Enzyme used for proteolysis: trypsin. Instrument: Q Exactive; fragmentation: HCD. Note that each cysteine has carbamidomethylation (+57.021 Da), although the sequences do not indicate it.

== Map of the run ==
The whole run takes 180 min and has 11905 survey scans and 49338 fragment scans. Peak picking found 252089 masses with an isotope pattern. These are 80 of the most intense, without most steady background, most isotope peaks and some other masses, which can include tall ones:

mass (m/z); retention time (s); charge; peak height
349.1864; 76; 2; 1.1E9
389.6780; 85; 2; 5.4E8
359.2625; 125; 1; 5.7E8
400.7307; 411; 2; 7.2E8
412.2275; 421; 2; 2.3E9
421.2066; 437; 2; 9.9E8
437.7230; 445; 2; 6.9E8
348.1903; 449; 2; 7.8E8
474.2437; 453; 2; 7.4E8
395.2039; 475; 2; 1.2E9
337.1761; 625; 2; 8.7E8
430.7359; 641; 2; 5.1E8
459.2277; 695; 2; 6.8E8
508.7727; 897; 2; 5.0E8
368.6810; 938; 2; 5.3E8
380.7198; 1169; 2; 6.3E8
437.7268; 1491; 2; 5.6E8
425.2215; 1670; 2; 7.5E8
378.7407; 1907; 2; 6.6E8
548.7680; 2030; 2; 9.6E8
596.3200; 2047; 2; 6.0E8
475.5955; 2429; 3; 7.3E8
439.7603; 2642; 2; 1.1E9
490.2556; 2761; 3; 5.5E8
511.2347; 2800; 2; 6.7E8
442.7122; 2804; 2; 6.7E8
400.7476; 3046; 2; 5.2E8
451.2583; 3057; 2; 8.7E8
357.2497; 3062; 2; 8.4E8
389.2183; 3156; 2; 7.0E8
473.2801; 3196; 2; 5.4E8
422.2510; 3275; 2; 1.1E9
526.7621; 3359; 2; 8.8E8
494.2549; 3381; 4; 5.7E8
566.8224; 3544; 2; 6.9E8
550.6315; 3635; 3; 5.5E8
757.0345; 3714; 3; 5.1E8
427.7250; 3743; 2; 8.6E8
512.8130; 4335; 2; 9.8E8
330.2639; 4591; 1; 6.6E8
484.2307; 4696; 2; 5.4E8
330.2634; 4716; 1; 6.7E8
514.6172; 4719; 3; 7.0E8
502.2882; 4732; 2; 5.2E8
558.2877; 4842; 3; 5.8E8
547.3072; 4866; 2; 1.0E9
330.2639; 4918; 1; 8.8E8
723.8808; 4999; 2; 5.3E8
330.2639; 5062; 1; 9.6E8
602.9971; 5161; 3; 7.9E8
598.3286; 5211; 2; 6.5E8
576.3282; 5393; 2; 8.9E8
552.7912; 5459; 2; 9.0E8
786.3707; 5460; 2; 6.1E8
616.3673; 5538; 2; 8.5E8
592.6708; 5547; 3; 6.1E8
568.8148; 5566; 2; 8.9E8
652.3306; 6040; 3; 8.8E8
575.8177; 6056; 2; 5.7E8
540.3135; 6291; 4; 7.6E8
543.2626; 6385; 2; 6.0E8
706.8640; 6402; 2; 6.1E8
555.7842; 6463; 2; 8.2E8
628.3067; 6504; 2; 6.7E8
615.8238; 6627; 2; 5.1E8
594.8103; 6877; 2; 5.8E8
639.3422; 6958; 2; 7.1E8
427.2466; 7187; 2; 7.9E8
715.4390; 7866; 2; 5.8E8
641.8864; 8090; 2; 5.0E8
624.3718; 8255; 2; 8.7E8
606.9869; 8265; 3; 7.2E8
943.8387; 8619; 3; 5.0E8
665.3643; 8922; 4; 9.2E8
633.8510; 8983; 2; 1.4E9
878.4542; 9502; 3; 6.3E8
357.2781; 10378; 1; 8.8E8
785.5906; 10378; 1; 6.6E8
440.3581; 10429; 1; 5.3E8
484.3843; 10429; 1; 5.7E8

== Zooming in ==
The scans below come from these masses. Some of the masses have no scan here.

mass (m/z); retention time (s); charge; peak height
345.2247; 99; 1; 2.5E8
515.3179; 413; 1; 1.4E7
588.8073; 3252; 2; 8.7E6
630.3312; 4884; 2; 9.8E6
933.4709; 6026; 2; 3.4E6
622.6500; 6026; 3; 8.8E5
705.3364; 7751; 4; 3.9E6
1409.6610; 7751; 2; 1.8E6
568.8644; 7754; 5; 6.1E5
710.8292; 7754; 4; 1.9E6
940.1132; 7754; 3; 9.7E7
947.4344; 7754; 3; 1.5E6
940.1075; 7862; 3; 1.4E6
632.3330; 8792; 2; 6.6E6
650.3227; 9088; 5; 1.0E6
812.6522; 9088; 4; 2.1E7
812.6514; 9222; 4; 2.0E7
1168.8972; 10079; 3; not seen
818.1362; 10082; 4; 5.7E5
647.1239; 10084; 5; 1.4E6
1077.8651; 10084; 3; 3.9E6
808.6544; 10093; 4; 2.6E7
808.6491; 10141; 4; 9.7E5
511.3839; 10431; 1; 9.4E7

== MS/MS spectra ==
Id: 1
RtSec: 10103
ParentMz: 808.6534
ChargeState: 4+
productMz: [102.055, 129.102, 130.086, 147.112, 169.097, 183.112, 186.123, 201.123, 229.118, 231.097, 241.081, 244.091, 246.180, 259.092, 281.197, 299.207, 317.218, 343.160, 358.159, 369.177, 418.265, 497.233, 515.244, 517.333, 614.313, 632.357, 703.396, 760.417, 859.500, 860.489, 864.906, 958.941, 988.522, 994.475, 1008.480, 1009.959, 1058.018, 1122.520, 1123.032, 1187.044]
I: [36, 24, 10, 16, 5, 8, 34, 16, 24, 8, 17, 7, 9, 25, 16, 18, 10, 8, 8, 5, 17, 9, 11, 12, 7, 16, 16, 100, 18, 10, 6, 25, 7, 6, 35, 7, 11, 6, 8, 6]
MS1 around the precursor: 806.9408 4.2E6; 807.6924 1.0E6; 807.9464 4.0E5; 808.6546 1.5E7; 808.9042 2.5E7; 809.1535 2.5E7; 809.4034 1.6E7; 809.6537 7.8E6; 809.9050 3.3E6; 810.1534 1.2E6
Best match: GKIPATEEGDIFGHEFMGVVEEVGADVTAVK (high, 99%)
Assignments: 102.055: immonium E, 129.102: y1-H2O, 130.086: y1-NH3, 147.112: y1, 169.097: b2-NH3, 186.123: b2, 201.123: y4-NH3²⁺, 229.118: internal-DI, 231.097: internal-TE, 241.081: internal-EE-H2O, 244.091: internal-GAD, 246.180: y2, 259.092: internal-EE, 281.197: b3-H2O, 299.207: b3, 317.218: y3, 343.160: internal-VGAD, 358.159: internal-VEE, 418.265: y4, 517.333: y5, 632.357: y6, 703.396: y7, 760.417: y8, 864.906: b16²⁺, 958.941: b18²⁺, 988.522: y10, 1008.480: b19²⁺, 1058.018: b20²⁺, 1122.520: b21²⁺, 1187.044: b22²⁺

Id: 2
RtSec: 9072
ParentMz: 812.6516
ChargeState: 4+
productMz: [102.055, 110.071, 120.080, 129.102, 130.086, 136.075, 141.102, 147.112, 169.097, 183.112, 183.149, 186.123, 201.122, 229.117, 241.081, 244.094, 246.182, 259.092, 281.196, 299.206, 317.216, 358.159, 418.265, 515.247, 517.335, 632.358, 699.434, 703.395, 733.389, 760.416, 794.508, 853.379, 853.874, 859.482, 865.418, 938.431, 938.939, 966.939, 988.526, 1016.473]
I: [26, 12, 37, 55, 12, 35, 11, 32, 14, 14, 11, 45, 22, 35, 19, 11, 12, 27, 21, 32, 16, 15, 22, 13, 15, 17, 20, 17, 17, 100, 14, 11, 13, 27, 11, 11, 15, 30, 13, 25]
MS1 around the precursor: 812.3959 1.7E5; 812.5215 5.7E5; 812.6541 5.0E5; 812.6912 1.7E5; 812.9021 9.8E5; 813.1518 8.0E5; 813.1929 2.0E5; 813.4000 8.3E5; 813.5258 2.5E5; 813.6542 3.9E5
Against scan 1, the neutral mass is about 15.99 Da heavier. The peaks in common include scan 1's y2, y3, y4, y5, y6, y7, y8 and y10. Shifted by that mass, divided by the ion's charge: scan 1's b18²⁺ to 966.939, b19²⁺ to 1016.473.
Best match: GKIPATEEGDIFGHEFM(+15.99)GVVEEVGADVTAVK (high, 99%)
Assignments: 102.055: immonium E, 110.071: immonium H, 120.080: immonium F, 129.102: y1-H2O, 130.086: y1-NH3, 141.102: b3-H2O²⁺, 147.112: y1, 169.097: b2-NH3, 186.123: b2, 201.122: y4-NH3²⁺, 229.117: internal-DI, 241.081: internal-EE-H2O, 244.094: internal-GAD, 246.182: y2, 259.092: internal-EE, 281.196: b3-H2O, 299.206: b3, 317.216: y3, 358.159: internal-VEE, 418.265: y4, 517.335: y5, 632.358: y6, 703.395: y7, 760.416: y8, 859.482: y9, 938.431: b17²⁺, 938.939: b17²⁺ M+1, 966.939: b18²⁺, 988.526: y10, 1016.473: b19²⁺

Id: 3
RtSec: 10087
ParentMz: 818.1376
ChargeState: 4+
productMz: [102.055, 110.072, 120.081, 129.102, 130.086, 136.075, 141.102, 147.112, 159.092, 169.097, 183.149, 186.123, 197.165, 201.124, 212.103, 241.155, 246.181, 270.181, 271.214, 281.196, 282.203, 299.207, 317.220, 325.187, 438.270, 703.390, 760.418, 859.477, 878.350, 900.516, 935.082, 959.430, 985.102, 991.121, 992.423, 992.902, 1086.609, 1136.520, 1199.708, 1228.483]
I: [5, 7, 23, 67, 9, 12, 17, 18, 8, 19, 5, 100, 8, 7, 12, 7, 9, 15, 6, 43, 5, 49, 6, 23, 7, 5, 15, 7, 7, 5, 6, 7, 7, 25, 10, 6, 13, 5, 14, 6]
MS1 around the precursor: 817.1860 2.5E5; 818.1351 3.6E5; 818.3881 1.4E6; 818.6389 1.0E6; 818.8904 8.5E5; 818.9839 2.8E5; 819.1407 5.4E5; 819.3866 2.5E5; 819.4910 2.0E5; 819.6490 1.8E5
Best match: GKIPATEEGDIFGHEFMGVVEEVGADVTAVK plus a calcium ion in place of two protons (+37.947 Da), site not determined (low, 40%)
Assignments: 102.055: immonium E, 110.072: immonium H, 120.081: immonium F, 129.102: y1-H2O, 130.086: y1-NH3, 141.102: b3-H2O²⁺, 147.112: y1, 169.097: b2-NH3, 186.123: b2, 201.124: y4-NH3²⁺, 246.181: y2, 271.214: a3, 281.196: b3-H2O, 299.207: b3, 317.220: y3, 703.390: y7, 760.418: y8, 859.477: y9, 935.082: y26³⁺, 985.102: b28³⁺, 991.121: y28³⁺, 1136.520: y21²⁺

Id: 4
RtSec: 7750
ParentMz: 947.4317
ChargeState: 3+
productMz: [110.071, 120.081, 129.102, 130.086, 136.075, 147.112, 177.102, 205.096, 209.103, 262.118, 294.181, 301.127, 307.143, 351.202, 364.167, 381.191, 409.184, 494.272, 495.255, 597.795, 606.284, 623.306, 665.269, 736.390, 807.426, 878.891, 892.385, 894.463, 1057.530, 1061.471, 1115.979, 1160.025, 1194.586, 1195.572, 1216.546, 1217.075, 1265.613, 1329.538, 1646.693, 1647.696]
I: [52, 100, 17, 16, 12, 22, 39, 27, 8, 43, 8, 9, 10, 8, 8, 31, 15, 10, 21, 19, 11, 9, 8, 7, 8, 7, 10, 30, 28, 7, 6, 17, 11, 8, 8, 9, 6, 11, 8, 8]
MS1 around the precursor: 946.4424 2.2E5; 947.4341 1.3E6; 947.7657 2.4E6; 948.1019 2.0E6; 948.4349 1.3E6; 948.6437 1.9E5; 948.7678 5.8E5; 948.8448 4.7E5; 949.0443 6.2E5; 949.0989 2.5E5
Best match: GFGFIAQDNGGQDVFAHYSAIQGSGFK, carrying a sodium ion in place of a proton (+21.982 Da) at an undetermined site (fairly high, 90%)
Assignments: 110.071: immonium H, 120.081: immonium F, 129.102: y1-H2O, 130.086: y1-NH3, 136.075: immonium Y, 147.112: y1, 177.102: a2, 205.096: b2, 209.103: internal-AH, 262.118: b3, 294.181: y2, 301.127: internal-HY, 351.202: y3, 381.191: a4, 409.184: b4, 495.255: y5, 597.795: y11²⁺, 606.284: y6-NH3, 623.306: y6, 736.390: y7, 807.426: y8, 892.385: b17²⁺, 894.463: y9, 1057.530: y10, 1115.979: y21-NH3²⁺, 1160.025: y22²⁺, 1194.586: y11, 1216.546: y23²⁺, 1265.613: y12, 1329.538: b13, 1646.693: b16, 1647.696: b16 M+1

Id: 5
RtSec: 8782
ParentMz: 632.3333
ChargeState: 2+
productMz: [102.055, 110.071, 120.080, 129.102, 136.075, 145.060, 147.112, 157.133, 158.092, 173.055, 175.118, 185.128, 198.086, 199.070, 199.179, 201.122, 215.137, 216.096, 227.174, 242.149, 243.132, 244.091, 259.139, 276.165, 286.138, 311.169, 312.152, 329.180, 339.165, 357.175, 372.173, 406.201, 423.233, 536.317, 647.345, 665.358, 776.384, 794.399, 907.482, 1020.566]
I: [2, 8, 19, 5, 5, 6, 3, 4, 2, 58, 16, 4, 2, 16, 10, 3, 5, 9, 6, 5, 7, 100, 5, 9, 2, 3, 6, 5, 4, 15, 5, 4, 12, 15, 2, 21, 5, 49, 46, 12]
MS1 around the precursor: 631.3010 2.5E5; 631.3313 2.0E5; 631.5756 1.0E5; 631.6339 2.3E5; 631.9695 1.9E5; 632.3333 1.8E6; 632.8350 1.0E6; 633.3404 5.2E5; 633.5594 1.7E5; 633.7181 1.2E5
Best match: DGALLEELFTR (fairly high, 95%)
Assignments: 102.055: immonium E, 120.080: immonium F, 145.060: a2, 157.133: internal-AL-CO, 158.092: y1-NH3, 173.055: b2, 175.118: y1, 185.128: internal-AL, 199.179: internal-LL-CO, 215.137: internal-LE-CO, 216.096: a3, 227.174: internal-LL, 242.149: internal-GAL, 243.132: internal-LE, 244.091: b3, 259.139: y2-NH3, 276.165: y2, 329.180: a4, 339.165: b4-H2O, 357.175: b4, 372.173: internal-LEE, 406.201: y3-NH3, 423.233: y3, 536.317: y4, 647.345: y5-H2O, 665.358: y5, 776.384: y6-H2O, 794.399: y6, 907.482: y7, 1020.566: y8

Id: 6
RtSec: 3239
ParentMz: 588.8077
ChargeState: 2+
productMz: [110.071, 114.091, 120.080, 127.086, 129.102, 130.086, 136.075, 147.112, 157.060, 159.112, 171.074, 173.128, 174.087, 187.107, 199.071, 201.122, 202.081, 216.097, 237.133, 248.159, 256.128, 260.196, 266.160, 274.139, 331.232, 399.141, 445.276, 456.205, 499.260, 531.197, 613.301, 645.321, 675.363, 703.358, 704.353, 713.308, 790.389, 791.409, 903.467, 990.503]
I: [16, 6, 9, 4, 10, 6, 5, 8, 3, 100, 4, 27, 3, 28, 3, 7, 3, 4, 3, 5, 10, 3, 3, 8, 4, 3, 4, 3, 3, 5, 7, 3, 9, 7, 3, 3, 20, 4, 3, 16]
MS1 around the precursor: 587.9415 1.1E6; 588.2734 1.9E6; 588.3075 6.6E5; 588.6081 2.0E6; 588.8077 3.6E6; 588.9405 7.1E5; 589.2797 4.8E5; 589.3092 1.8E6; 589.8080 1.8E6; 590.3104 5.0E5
Best match: SVSIDTENALK (high, 99%)
Assignments: 129.102: y1-H2O, 130.086: y1-NH3, 147.112: y1, 159.112: a2, 173.128: internal-SI-CO, 187.107: b2, 201.122: internal-SI, 256.128: b3-H2O, 260.196: y2, 274.139: b3, 331.232: y3, 445.276: y4, 675.363: y6, 790.389: y7, 903.467: y8, 990.503: y9

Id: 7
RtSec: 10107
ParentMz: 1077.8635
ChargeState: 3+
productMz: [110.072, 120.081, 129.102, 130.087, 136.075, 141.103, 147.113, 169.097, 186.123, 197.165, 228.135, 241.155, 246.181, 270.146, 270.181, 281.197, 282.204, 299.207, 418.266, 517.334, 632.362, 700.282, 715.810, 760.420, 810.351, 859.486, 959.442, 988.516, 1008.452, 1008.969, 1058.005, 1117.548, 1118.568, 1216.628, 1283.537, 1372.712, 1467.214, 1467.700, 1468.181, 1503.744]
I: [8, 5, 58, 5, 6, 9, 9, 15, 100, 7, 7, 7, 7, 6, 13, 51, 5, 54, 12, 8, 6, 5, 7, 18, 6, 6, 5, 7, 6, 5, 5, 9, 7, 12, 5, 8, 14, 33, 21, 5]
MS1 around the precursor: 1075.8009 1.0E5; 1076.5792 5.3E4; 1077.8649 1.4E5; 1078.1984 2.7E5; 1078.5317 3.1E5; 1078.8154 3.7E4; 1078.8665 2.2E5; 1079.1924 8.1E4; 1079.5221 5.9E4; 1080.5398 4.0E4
Same neutral mass as scan 1, in a different charge state and at about the same time. Recurring here: that scan's b20²⁺, y1, y2, y4, y5, y6, y8 and y10.
Best match: GKIPATEEGDIFGHEFMGVVEEVGADVTAVK (high, 99%)
Assignments: 110.072: immonium H, 120.081: immonium F, 129.102: y1-H2O, 130.087: y1-NH3, 141.103: b3-H2O²⁺, 147.113: y1, 169.097: b2-NH3, 186.123: b2, 228.135: internal-VGA, 246.181: y2, 270.146: internal-PAT, 281.197: b3-H2O, 299.207: b3, 418.266: y4, 517.334: y5, 632.362: y6, 760.420: y8, 859.486: y9, 988.516: y10, 1058.005: b20²⁺, 1117.548: y21²⁺, 1216.628: y12, 1372.712: y14, 1467.214: y28²⁺, 1503.744: y15

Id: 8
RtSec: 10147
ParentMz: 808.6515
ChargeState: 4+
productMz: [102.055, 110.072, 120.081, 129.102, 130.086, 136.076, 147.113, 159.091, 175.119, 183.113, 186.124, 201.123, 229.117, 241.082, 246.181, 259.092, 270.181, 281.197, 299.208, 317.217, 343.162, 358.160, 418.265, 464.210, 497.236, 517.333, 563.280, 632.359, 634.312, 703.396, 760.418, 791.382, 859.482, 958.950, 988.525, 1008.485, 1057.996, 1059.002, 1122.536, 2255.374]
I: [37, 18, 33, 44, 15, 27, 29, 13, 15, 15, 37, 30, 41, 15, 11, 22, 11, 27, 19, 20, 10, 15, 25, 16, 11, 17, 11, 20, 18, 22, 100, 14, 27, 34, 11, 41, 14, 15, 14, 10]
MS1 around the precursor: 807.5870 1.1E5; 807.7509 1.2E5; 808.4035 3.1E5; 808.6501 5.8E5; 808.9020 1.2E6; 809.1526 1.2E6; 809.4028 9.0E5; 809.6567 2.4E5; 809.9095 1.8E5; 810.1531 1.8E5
The same precursor as scan 1. The peaks in common include scan 1's y2, y3, y4, y5, y6, y7, y8 and y10.
Best match: GKIPATEEGDIFGHEFMGVVEEVGADVTAVK (high, 99%)
Assignments: 102.055: immonium E, 110.072: immonium H, 120.081: immonium F, 129.102: y1-H2O, 130.086: y1-NH3, 147.113: y1, 186.124: b2, 201.123: y4-NH3²⁺, 229.117: internal-DI, 241.082: internal-EE-H2O, 246.181: y2, 259.092: internal-EE, 281.197: b3-H2O, 299.208: b3, 317.217: y3, 343.162: internal-VGAD, 358.160: internal-VEE, 418.265: y4, 517.333: y5, 632.359: y6, 703.396: y7, 760.418: y8, 791.382: b15²⁺, 859.482: y9, 958.950: b18²⁺, 988.525: y10, 1008.485: b19²⁺, 1057.996: b20²⁺, 1122.536: b21²⁺

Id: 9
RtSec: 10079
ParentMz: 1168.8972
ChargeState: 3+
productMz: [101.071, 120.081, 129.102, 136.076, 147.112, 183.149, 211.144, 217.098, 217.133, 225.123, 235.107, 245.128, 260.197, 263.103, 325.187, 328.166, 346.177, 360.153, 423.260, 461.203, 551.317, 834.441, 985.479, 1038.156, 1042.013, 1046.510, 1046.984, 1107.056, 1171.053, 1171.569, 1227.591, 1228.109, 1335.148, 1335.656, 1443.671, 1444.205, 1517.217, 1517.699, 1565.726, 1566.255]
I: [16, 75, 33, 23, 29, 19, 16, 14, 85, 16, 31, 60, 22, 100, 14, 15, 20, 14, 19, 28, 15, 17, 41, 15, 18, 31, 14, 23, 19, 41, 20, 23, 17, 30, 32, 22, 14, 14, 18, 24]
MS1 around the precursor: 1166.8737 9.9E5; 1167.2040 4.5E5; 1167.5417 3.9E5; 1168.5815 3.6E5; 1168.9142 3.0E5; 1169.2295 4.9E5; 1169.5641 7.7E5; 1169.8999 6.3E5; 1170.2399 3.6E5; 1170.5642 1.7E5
Best match: FDLPFSDTQLEELPFYRPDENSAEIQYLK (fairly high, 90%)
Assignments: 101.071: immonium Q, 120.081: immonium F, 129.102: y1-H2O, 136.076: immonium Y, 147.112: y1, 235.107: a2, 260.197: y2, 263.103: b2, 423.260: y3, 551.317: y4, 985.479: y16²⁺, 1042.013: y17²⁺, 1171.053: y19²⁺, 1227.591: y20²⁺, 1517.699: b13-H2O

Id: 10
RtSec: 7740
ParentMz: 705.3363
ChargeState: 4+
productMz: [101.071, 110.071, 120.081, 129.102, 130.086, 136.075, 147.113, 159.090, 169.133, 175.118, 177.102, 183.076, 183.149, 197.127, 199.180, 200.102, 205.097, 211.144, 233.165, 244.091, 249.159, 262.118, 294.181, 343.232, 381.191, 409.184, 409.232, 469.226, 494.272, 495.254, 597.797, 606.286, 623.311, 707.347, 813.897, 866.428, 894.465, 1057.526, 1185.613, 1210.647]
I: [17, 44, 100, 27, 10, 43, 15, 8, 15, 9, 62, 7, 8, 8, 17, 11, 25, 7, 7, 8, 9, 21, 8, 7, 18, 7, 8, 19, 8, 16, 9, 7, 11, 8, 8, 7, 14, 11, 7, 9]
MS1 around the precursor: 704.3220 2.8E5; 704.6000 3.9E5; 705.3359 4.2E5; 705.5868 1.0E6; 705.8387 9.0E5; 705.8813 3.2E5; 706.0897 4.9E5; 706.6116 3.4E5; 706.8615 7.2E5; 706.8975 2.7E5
Compared with scan 4, this peptide measures about 21.96 Da lighter. The peaks in common include that scan's b4, y1, y2, y5, y6, y9, y10 and y11²⁺.
Best match: GFGFIAQDNGGQDVFAHYSAIQGSGFK (fairly high, 90%)
Assignments: 101.071: immonium Q, 110.071: immonium H, 120.081: immonium F, 129.102: y1-H2O, 130.086: y1-NH3, 136.075: immonium Y, 147.113: y1, 177.102: a2, 200.102: internal-AQ, 205.097: b2, 244.091: internal-QD, 262.118: b3, 294.181: y2, 381.191: a4, 409.184: b4, 495.254: y5, 597.797: y11²⁺, 606.286: y6-NH3, 623.311: y6, 813.897: y15²⁺, 894.465: y9, 1057.526: y10

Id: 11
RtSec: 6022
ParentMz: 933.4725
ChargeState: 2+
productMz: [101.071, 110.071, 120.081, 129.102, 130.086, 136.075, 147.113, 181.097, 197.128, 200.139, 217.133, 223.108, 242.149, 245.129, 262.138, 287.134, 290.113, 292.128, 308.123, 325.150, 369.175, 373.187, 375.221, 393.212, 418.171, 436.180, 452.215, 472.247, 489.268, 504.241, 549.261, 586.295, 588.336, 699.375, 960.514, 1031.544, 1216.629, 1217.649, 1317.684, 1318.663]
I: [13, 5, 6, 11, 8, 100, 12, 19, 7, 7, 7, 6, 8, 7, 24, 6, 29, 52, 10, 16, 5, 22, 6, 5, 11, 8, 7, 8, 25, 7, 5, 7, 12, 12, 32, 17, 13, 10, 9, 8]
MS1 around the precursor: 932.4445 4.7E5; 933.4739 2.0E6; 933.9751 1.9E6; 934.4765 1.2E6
Best match: GSYQLTGQAPFQVNIDK (high, 99%)
Assignments: 101.071: immonium Q, 120.081: immonium F, 129.102: y1-H2O, 130.086: y1-NH3, 136.075: immonium Y, 147.113: y1, 217.133: internal-PF-CO, 242.149: internal-QL, 245.129: internal-PF, 262.138: y2, 287.134: internal-TGQ, 290.113: b3-H2O, 292.128: internal-YQ, 308.123: b3, 373.187: internal-PFQ, 375.221: y3, 418.171: b4-H2O, 436.180: b4, 472.247: y4-NH3, 489.268: y4, 549.261: b5, 586.295: internal-PFQVN, 588.336: y5, 699.375: y6-NH3, 960.514: y8, 1031.544: y9, 1216.629: y11, 1317.684: y12

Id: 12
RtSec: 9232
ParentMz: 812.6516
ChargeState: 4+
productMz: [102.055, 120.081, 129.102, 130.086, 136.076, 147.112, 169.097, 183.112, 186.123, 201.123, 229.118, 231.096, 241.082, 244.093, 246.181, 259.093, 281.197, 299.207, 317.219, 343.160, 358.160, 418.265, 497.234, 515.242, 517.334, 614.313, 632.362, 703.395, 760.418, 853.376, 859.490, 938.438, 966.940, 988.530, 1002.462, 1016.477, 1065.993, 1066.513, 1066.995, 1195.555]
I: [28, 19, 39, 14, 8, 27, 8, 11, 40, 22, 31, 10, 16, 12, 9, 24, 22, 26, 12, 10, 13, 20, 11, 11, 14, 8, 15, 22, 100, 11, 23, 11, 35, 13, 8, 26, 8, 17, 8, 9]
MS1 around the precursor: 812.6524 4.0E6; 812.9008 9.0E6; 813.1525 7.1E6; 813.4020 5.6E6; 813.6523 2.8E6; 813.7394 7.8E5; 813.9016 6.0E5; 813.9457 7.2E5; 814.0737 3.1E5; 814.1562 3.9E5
The same precursor as scan 2, but 3 min later. Shared peaks include scan 2's y3, y4, y5, y6, y7, y8, y9 and y10.
Best match: GKIPATEEGDIFGHEFM(+15.99)GVVEEVGADVTAVK (high, 99%)
Assignments: 102.055: immonium E, 120.081: immonium F, 129.102: y1-H2O, 130.086: y1-NH3, 147.112: y1, 169.097: b2-NH3, 186.123: b2, 201.123: y4-NH3²⁺, 229.118: internal-DI, 231.096: internal-TE, 241.082: internal-EE-H2O, 244.093: internal-GAD, 246.181: y2, 259.093: internal-EE, 281.197: b3-H2O, 299.207: b3, 317.219: y3, 343.160: internal-VGAD, 358.160: internal-VEE, 418.265: y4, 517.334: y5, 632.362: y6, 703.395: y7, 760.418: y8, 859.490: y9, 938.438: b17²⁺, 966.940: b18²⁺, 988.530: y10, 1016.477: b19²⁺

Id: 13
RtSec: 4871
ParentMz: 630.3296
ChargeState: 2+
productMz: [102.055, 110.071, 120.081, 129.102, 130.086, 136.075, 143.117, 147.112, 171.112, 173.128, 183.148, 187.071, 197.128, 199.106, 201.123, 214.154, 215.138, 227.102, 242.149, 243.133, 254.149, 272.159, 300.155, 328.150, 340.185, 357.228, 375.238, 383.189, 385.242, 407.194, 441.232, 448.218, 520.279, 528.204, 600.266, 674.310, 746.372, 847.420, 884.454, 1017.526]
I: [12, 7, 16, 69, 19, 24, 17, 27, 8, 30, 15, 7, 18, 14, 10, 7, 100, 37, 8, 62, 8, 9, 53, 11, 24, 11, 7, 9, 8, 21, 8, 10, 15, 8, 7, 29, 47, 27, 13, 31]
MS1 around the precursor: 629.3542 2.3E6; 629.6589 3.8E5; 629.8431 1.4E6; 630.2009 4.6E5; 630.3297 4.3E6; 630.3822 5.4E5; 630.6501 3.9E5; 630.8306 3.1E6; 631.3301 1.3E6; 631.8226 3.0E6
Best match: IEGITPEIMEK (high, 99%)
Assignments: 102.055: immonium E, 129.102: y1-H2O, 130.086: y1-NH3, 143.117: internal-GI-CO, 147.112: y1, 171.112: internal-GI, 187.071: internal-EG, 199.106: internal-TP, 215.138: a2, 227.102: internal-PE, 243.133: b2, 272.159: a3, 300.155: b3, 328.150: internal-TPE, 340.185: internal-PEI, 407.194: y3, 441.232: internal-ITPE, 520.279: y4, 600.266: internal-PEIME, 746.372: y6, 847.420: y7, 1017.526: y9

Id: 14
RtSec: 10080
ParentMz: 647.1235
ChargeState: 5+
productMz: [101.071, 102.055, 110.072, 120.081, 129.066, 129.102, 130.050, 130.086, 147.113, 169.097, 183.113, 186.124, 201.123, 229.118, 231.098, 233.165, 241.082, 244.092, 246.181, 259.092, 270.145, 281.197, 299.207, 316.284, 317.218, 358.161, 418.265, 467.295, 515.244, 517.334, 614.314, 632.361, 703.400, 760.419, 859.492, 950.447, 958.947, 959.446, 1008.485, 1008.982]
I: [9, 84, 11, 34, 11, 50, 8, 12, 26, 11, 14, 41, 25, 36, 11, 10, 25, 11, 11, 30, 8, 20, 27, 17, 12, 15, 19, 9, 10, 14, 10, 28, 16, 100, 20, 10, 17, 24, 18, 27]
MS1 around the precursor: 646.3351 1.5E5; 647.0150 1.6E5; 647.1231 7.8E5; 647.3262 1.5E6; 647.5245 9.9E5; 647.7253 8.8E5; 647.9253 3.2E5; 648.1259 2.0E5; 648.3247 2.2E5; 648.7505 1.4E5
Same neutral mass as scan 1, at another charge and at about the same time. Recurring here: that scan's y1, y2, y3, y4, y5, y6, y7 and y8.
Best match: GKIPATEEGDIFGHEFMGVVEEVGADVTAVK (fairly high, 90%)
Assignments: 101.071: internal-GA-CO, 102.055: immonium E, 110.072: immonium H, 120.081: immonium F, 129.066: internal-GA, 129.102: y1-H2O, 130.086: y1-NH3, 147.113: y1, 169.097: b2-NH3, 186.124: b2, 201.123: y4-NH3²⁺, 229.118: internal-DI, 231.098: internal-TE, 241.082: internal-EE-H2O, 244.092: internal-GAD, 246.181: y2, 259.092: internal-EE, 270.145: internal-PAT, 281.197: b3-H2O, 299.207: b3, 317.218: y3, 358.161: internal-VEE, 418.265: y4, 467.295: b5, 517.334: y5, 632.361: y6, 703.400: y7, 760.419: y8, 859.492: y9, 958.947: b18²⁺, 959.446: b18²⁺ M+1, 1008.485: b19²⁺, 1008.982: b19²⁺ M+1

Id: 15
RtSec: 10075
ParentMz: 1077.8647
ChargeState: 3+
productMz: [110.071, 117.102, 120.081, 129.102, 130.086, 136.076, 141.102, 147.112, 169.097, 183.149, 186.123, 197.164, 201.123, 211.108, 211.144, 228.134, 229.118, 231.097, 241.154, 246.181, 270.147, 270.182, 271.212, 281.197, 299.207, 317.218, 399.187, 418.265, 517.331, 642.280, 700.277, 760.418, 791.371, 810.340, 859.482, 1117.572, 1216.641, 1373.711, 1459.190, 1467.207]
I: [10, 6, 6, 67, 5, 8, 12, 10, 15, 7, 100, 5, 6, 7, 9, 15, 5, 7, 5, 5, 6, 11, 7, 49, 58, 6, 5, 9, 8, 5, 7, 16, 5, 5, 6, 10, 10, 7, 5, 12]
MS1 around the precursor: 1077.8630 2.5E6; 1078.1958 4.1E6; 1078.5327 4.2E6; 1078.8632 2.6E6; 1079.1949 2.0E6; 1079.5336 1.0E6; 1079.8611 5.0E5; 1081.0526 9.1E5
The same precursor as scan 7. The peaks in common include scan 7's y1, y2, y4, y5, y8, y9, y12 and y28²⁺.
Best match: GKIPATEEGDIFGHEFMGVVEEVGADVTAVK (fairly high, 90%)
Assignments: 110.071: immonium H, 120.081: immonium F, 129.102: y1-H2O, 130.086: y1-NH3, 141.102: b3-H2O²⁺, 147.112: y1, 169.097: b2-NH3, 183.149: internal-IP-CO, 186.123: b2, 201.123: y4-NH3²⁺, 211.144: internal-IP, 228.134: internal-VGA, 229.118: internal-DI, 231.097: internal-TE, 246.181: y2, 270.147: internal-PAT, 271.212: a3, 281.197: b3-H2O, 299.207: b3, 317.218: y3, 399.187: internal-PATE, 418.265: y4, 517.331: y5, 760.418: y8, 859.482: y9, 1117.572: y11, 1216.641: y12, 1467.207: y28²⁺

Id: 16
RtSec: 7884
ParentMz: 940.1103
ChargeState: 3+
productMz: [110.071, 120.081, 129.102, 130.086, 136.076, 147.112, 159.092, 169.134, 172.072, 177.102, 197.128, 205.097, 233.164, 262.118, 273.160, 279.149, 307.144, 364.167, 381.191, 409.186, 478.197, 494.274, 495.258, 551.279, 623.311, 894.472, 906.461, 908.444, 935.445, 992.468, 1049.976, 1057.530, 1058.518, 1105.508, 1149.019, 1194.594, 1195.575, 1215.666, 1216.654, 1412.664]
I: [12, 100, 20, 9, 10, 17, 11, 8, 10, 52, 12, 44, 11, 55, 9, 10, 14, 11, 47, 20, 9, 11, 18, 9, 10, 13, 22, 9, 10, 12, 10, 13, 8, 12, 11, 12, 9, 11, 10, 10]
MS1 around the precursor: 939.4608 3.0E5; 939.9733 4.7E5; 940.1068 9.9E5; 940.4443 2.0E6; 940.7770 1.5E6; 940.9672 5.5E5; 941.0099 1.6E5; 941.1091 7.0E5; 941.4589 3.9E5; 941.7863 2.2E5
Same neutral mass as scan 10, at another charge, but 2 min later. Shared peaks include scan 10's b2, b3, b4, y1, y5, y6, y9 and y10.
Best match: GFGFIAQDNGGQDVFAHYSAIQGSGFK (fairly high, 90%)
Assignments: 110.071: immonium H, 120.081: immonium F, 129.102: y1-H2O, 130.086: y1-NH3, 136.076: immonium Y, 147.112: y1, 172.072: internal-NG, 177.102: a2, 205.097: b2, 262.118: b3, 381.191: a4, 409.186: b4, 495.258: y5, 623.311: y6, 894.472: y9, 1057.530: y10, 1149.019: y22²⁺, 1194.594: y11

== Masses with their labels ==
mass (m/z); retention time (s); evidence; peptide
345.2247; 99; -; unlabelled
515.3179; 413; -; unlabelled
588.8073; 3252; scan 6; SVSIDTENALK
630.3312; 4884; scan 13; IEGITPEIMEK
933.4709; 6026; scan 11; GSYQLTGQAPFQVNIDK
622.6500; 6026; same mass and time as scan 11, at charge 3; GSYQLTGQAPFQVNIDK
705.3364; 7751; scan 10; GFGFIAQDNGGQDVFAHYSAIQGSGFK
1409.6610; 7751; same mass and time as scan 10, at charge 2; GFGFIAQDNGGQDVFAHYSAIQGSGFK
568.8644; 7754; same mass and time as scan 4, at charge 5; GFGFIAQDNGGQDVFAHYSAIQGSGFK with a sodium ion in place of a proton (+21.982 Da); the site is not settled
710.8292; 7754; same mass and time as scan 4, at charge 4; GFGFIAQDNGGQDVFAHYSAIQGSGFK + a sodium ion in place of a proton (+21.982 Da) (site open)
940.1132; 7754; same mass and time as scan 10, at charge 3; GFGFIAQDNGGQDVFAHYSAIQGSGFK
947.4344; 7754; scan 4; GFGFIAQDNGGQDVFAHYSAIQGSGFK with a sodium ion in place of a proton (+21.982 Da); the site is not settled
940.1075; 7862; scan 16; GFGFIAQDNGGQDVFAHYSAIQGSGFK
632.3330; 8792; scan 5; DGALLEELFTR
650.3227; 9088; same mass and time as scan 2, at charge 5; GKIPATEEGDIFGHEFM(+15.99)GVVEEVGADVTAVK
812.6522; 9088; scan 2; GKIPATEEGDIFGHEFM(+15.99)GVVEEVGADVTAVK
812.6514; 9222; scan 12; GKIPATEEGDIFGHEFM(+15.99)GVVEEVGADVTAVK
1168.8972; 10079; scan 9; FDLPFSDTQLEELPFYRPDENSAEIQYLK
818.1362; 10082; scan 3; GKIPATEEGDIFGHEFMGVVEEVGADVTAVK with a calcium ion in place of two protons (+37.947 Da); the site is not settled (only a guess)
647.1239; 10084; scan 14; GKIPATEEGDIFGHEFMGVVEEVGADVTAVK
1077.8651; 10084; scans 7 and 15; GKIPATEEGDIFGHEFMGVVEEVGADVTAVK
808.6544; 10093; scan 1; GKIPATEEGDIFGHEFMGVVEEVGADVTAVK
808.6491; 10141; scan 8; GKIPATEEGDIFGHEFMGVVEEVGADVTAVK
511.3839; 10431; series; likely an ethoxylated polymer, one of a series 44.026 Da apart in neutral mass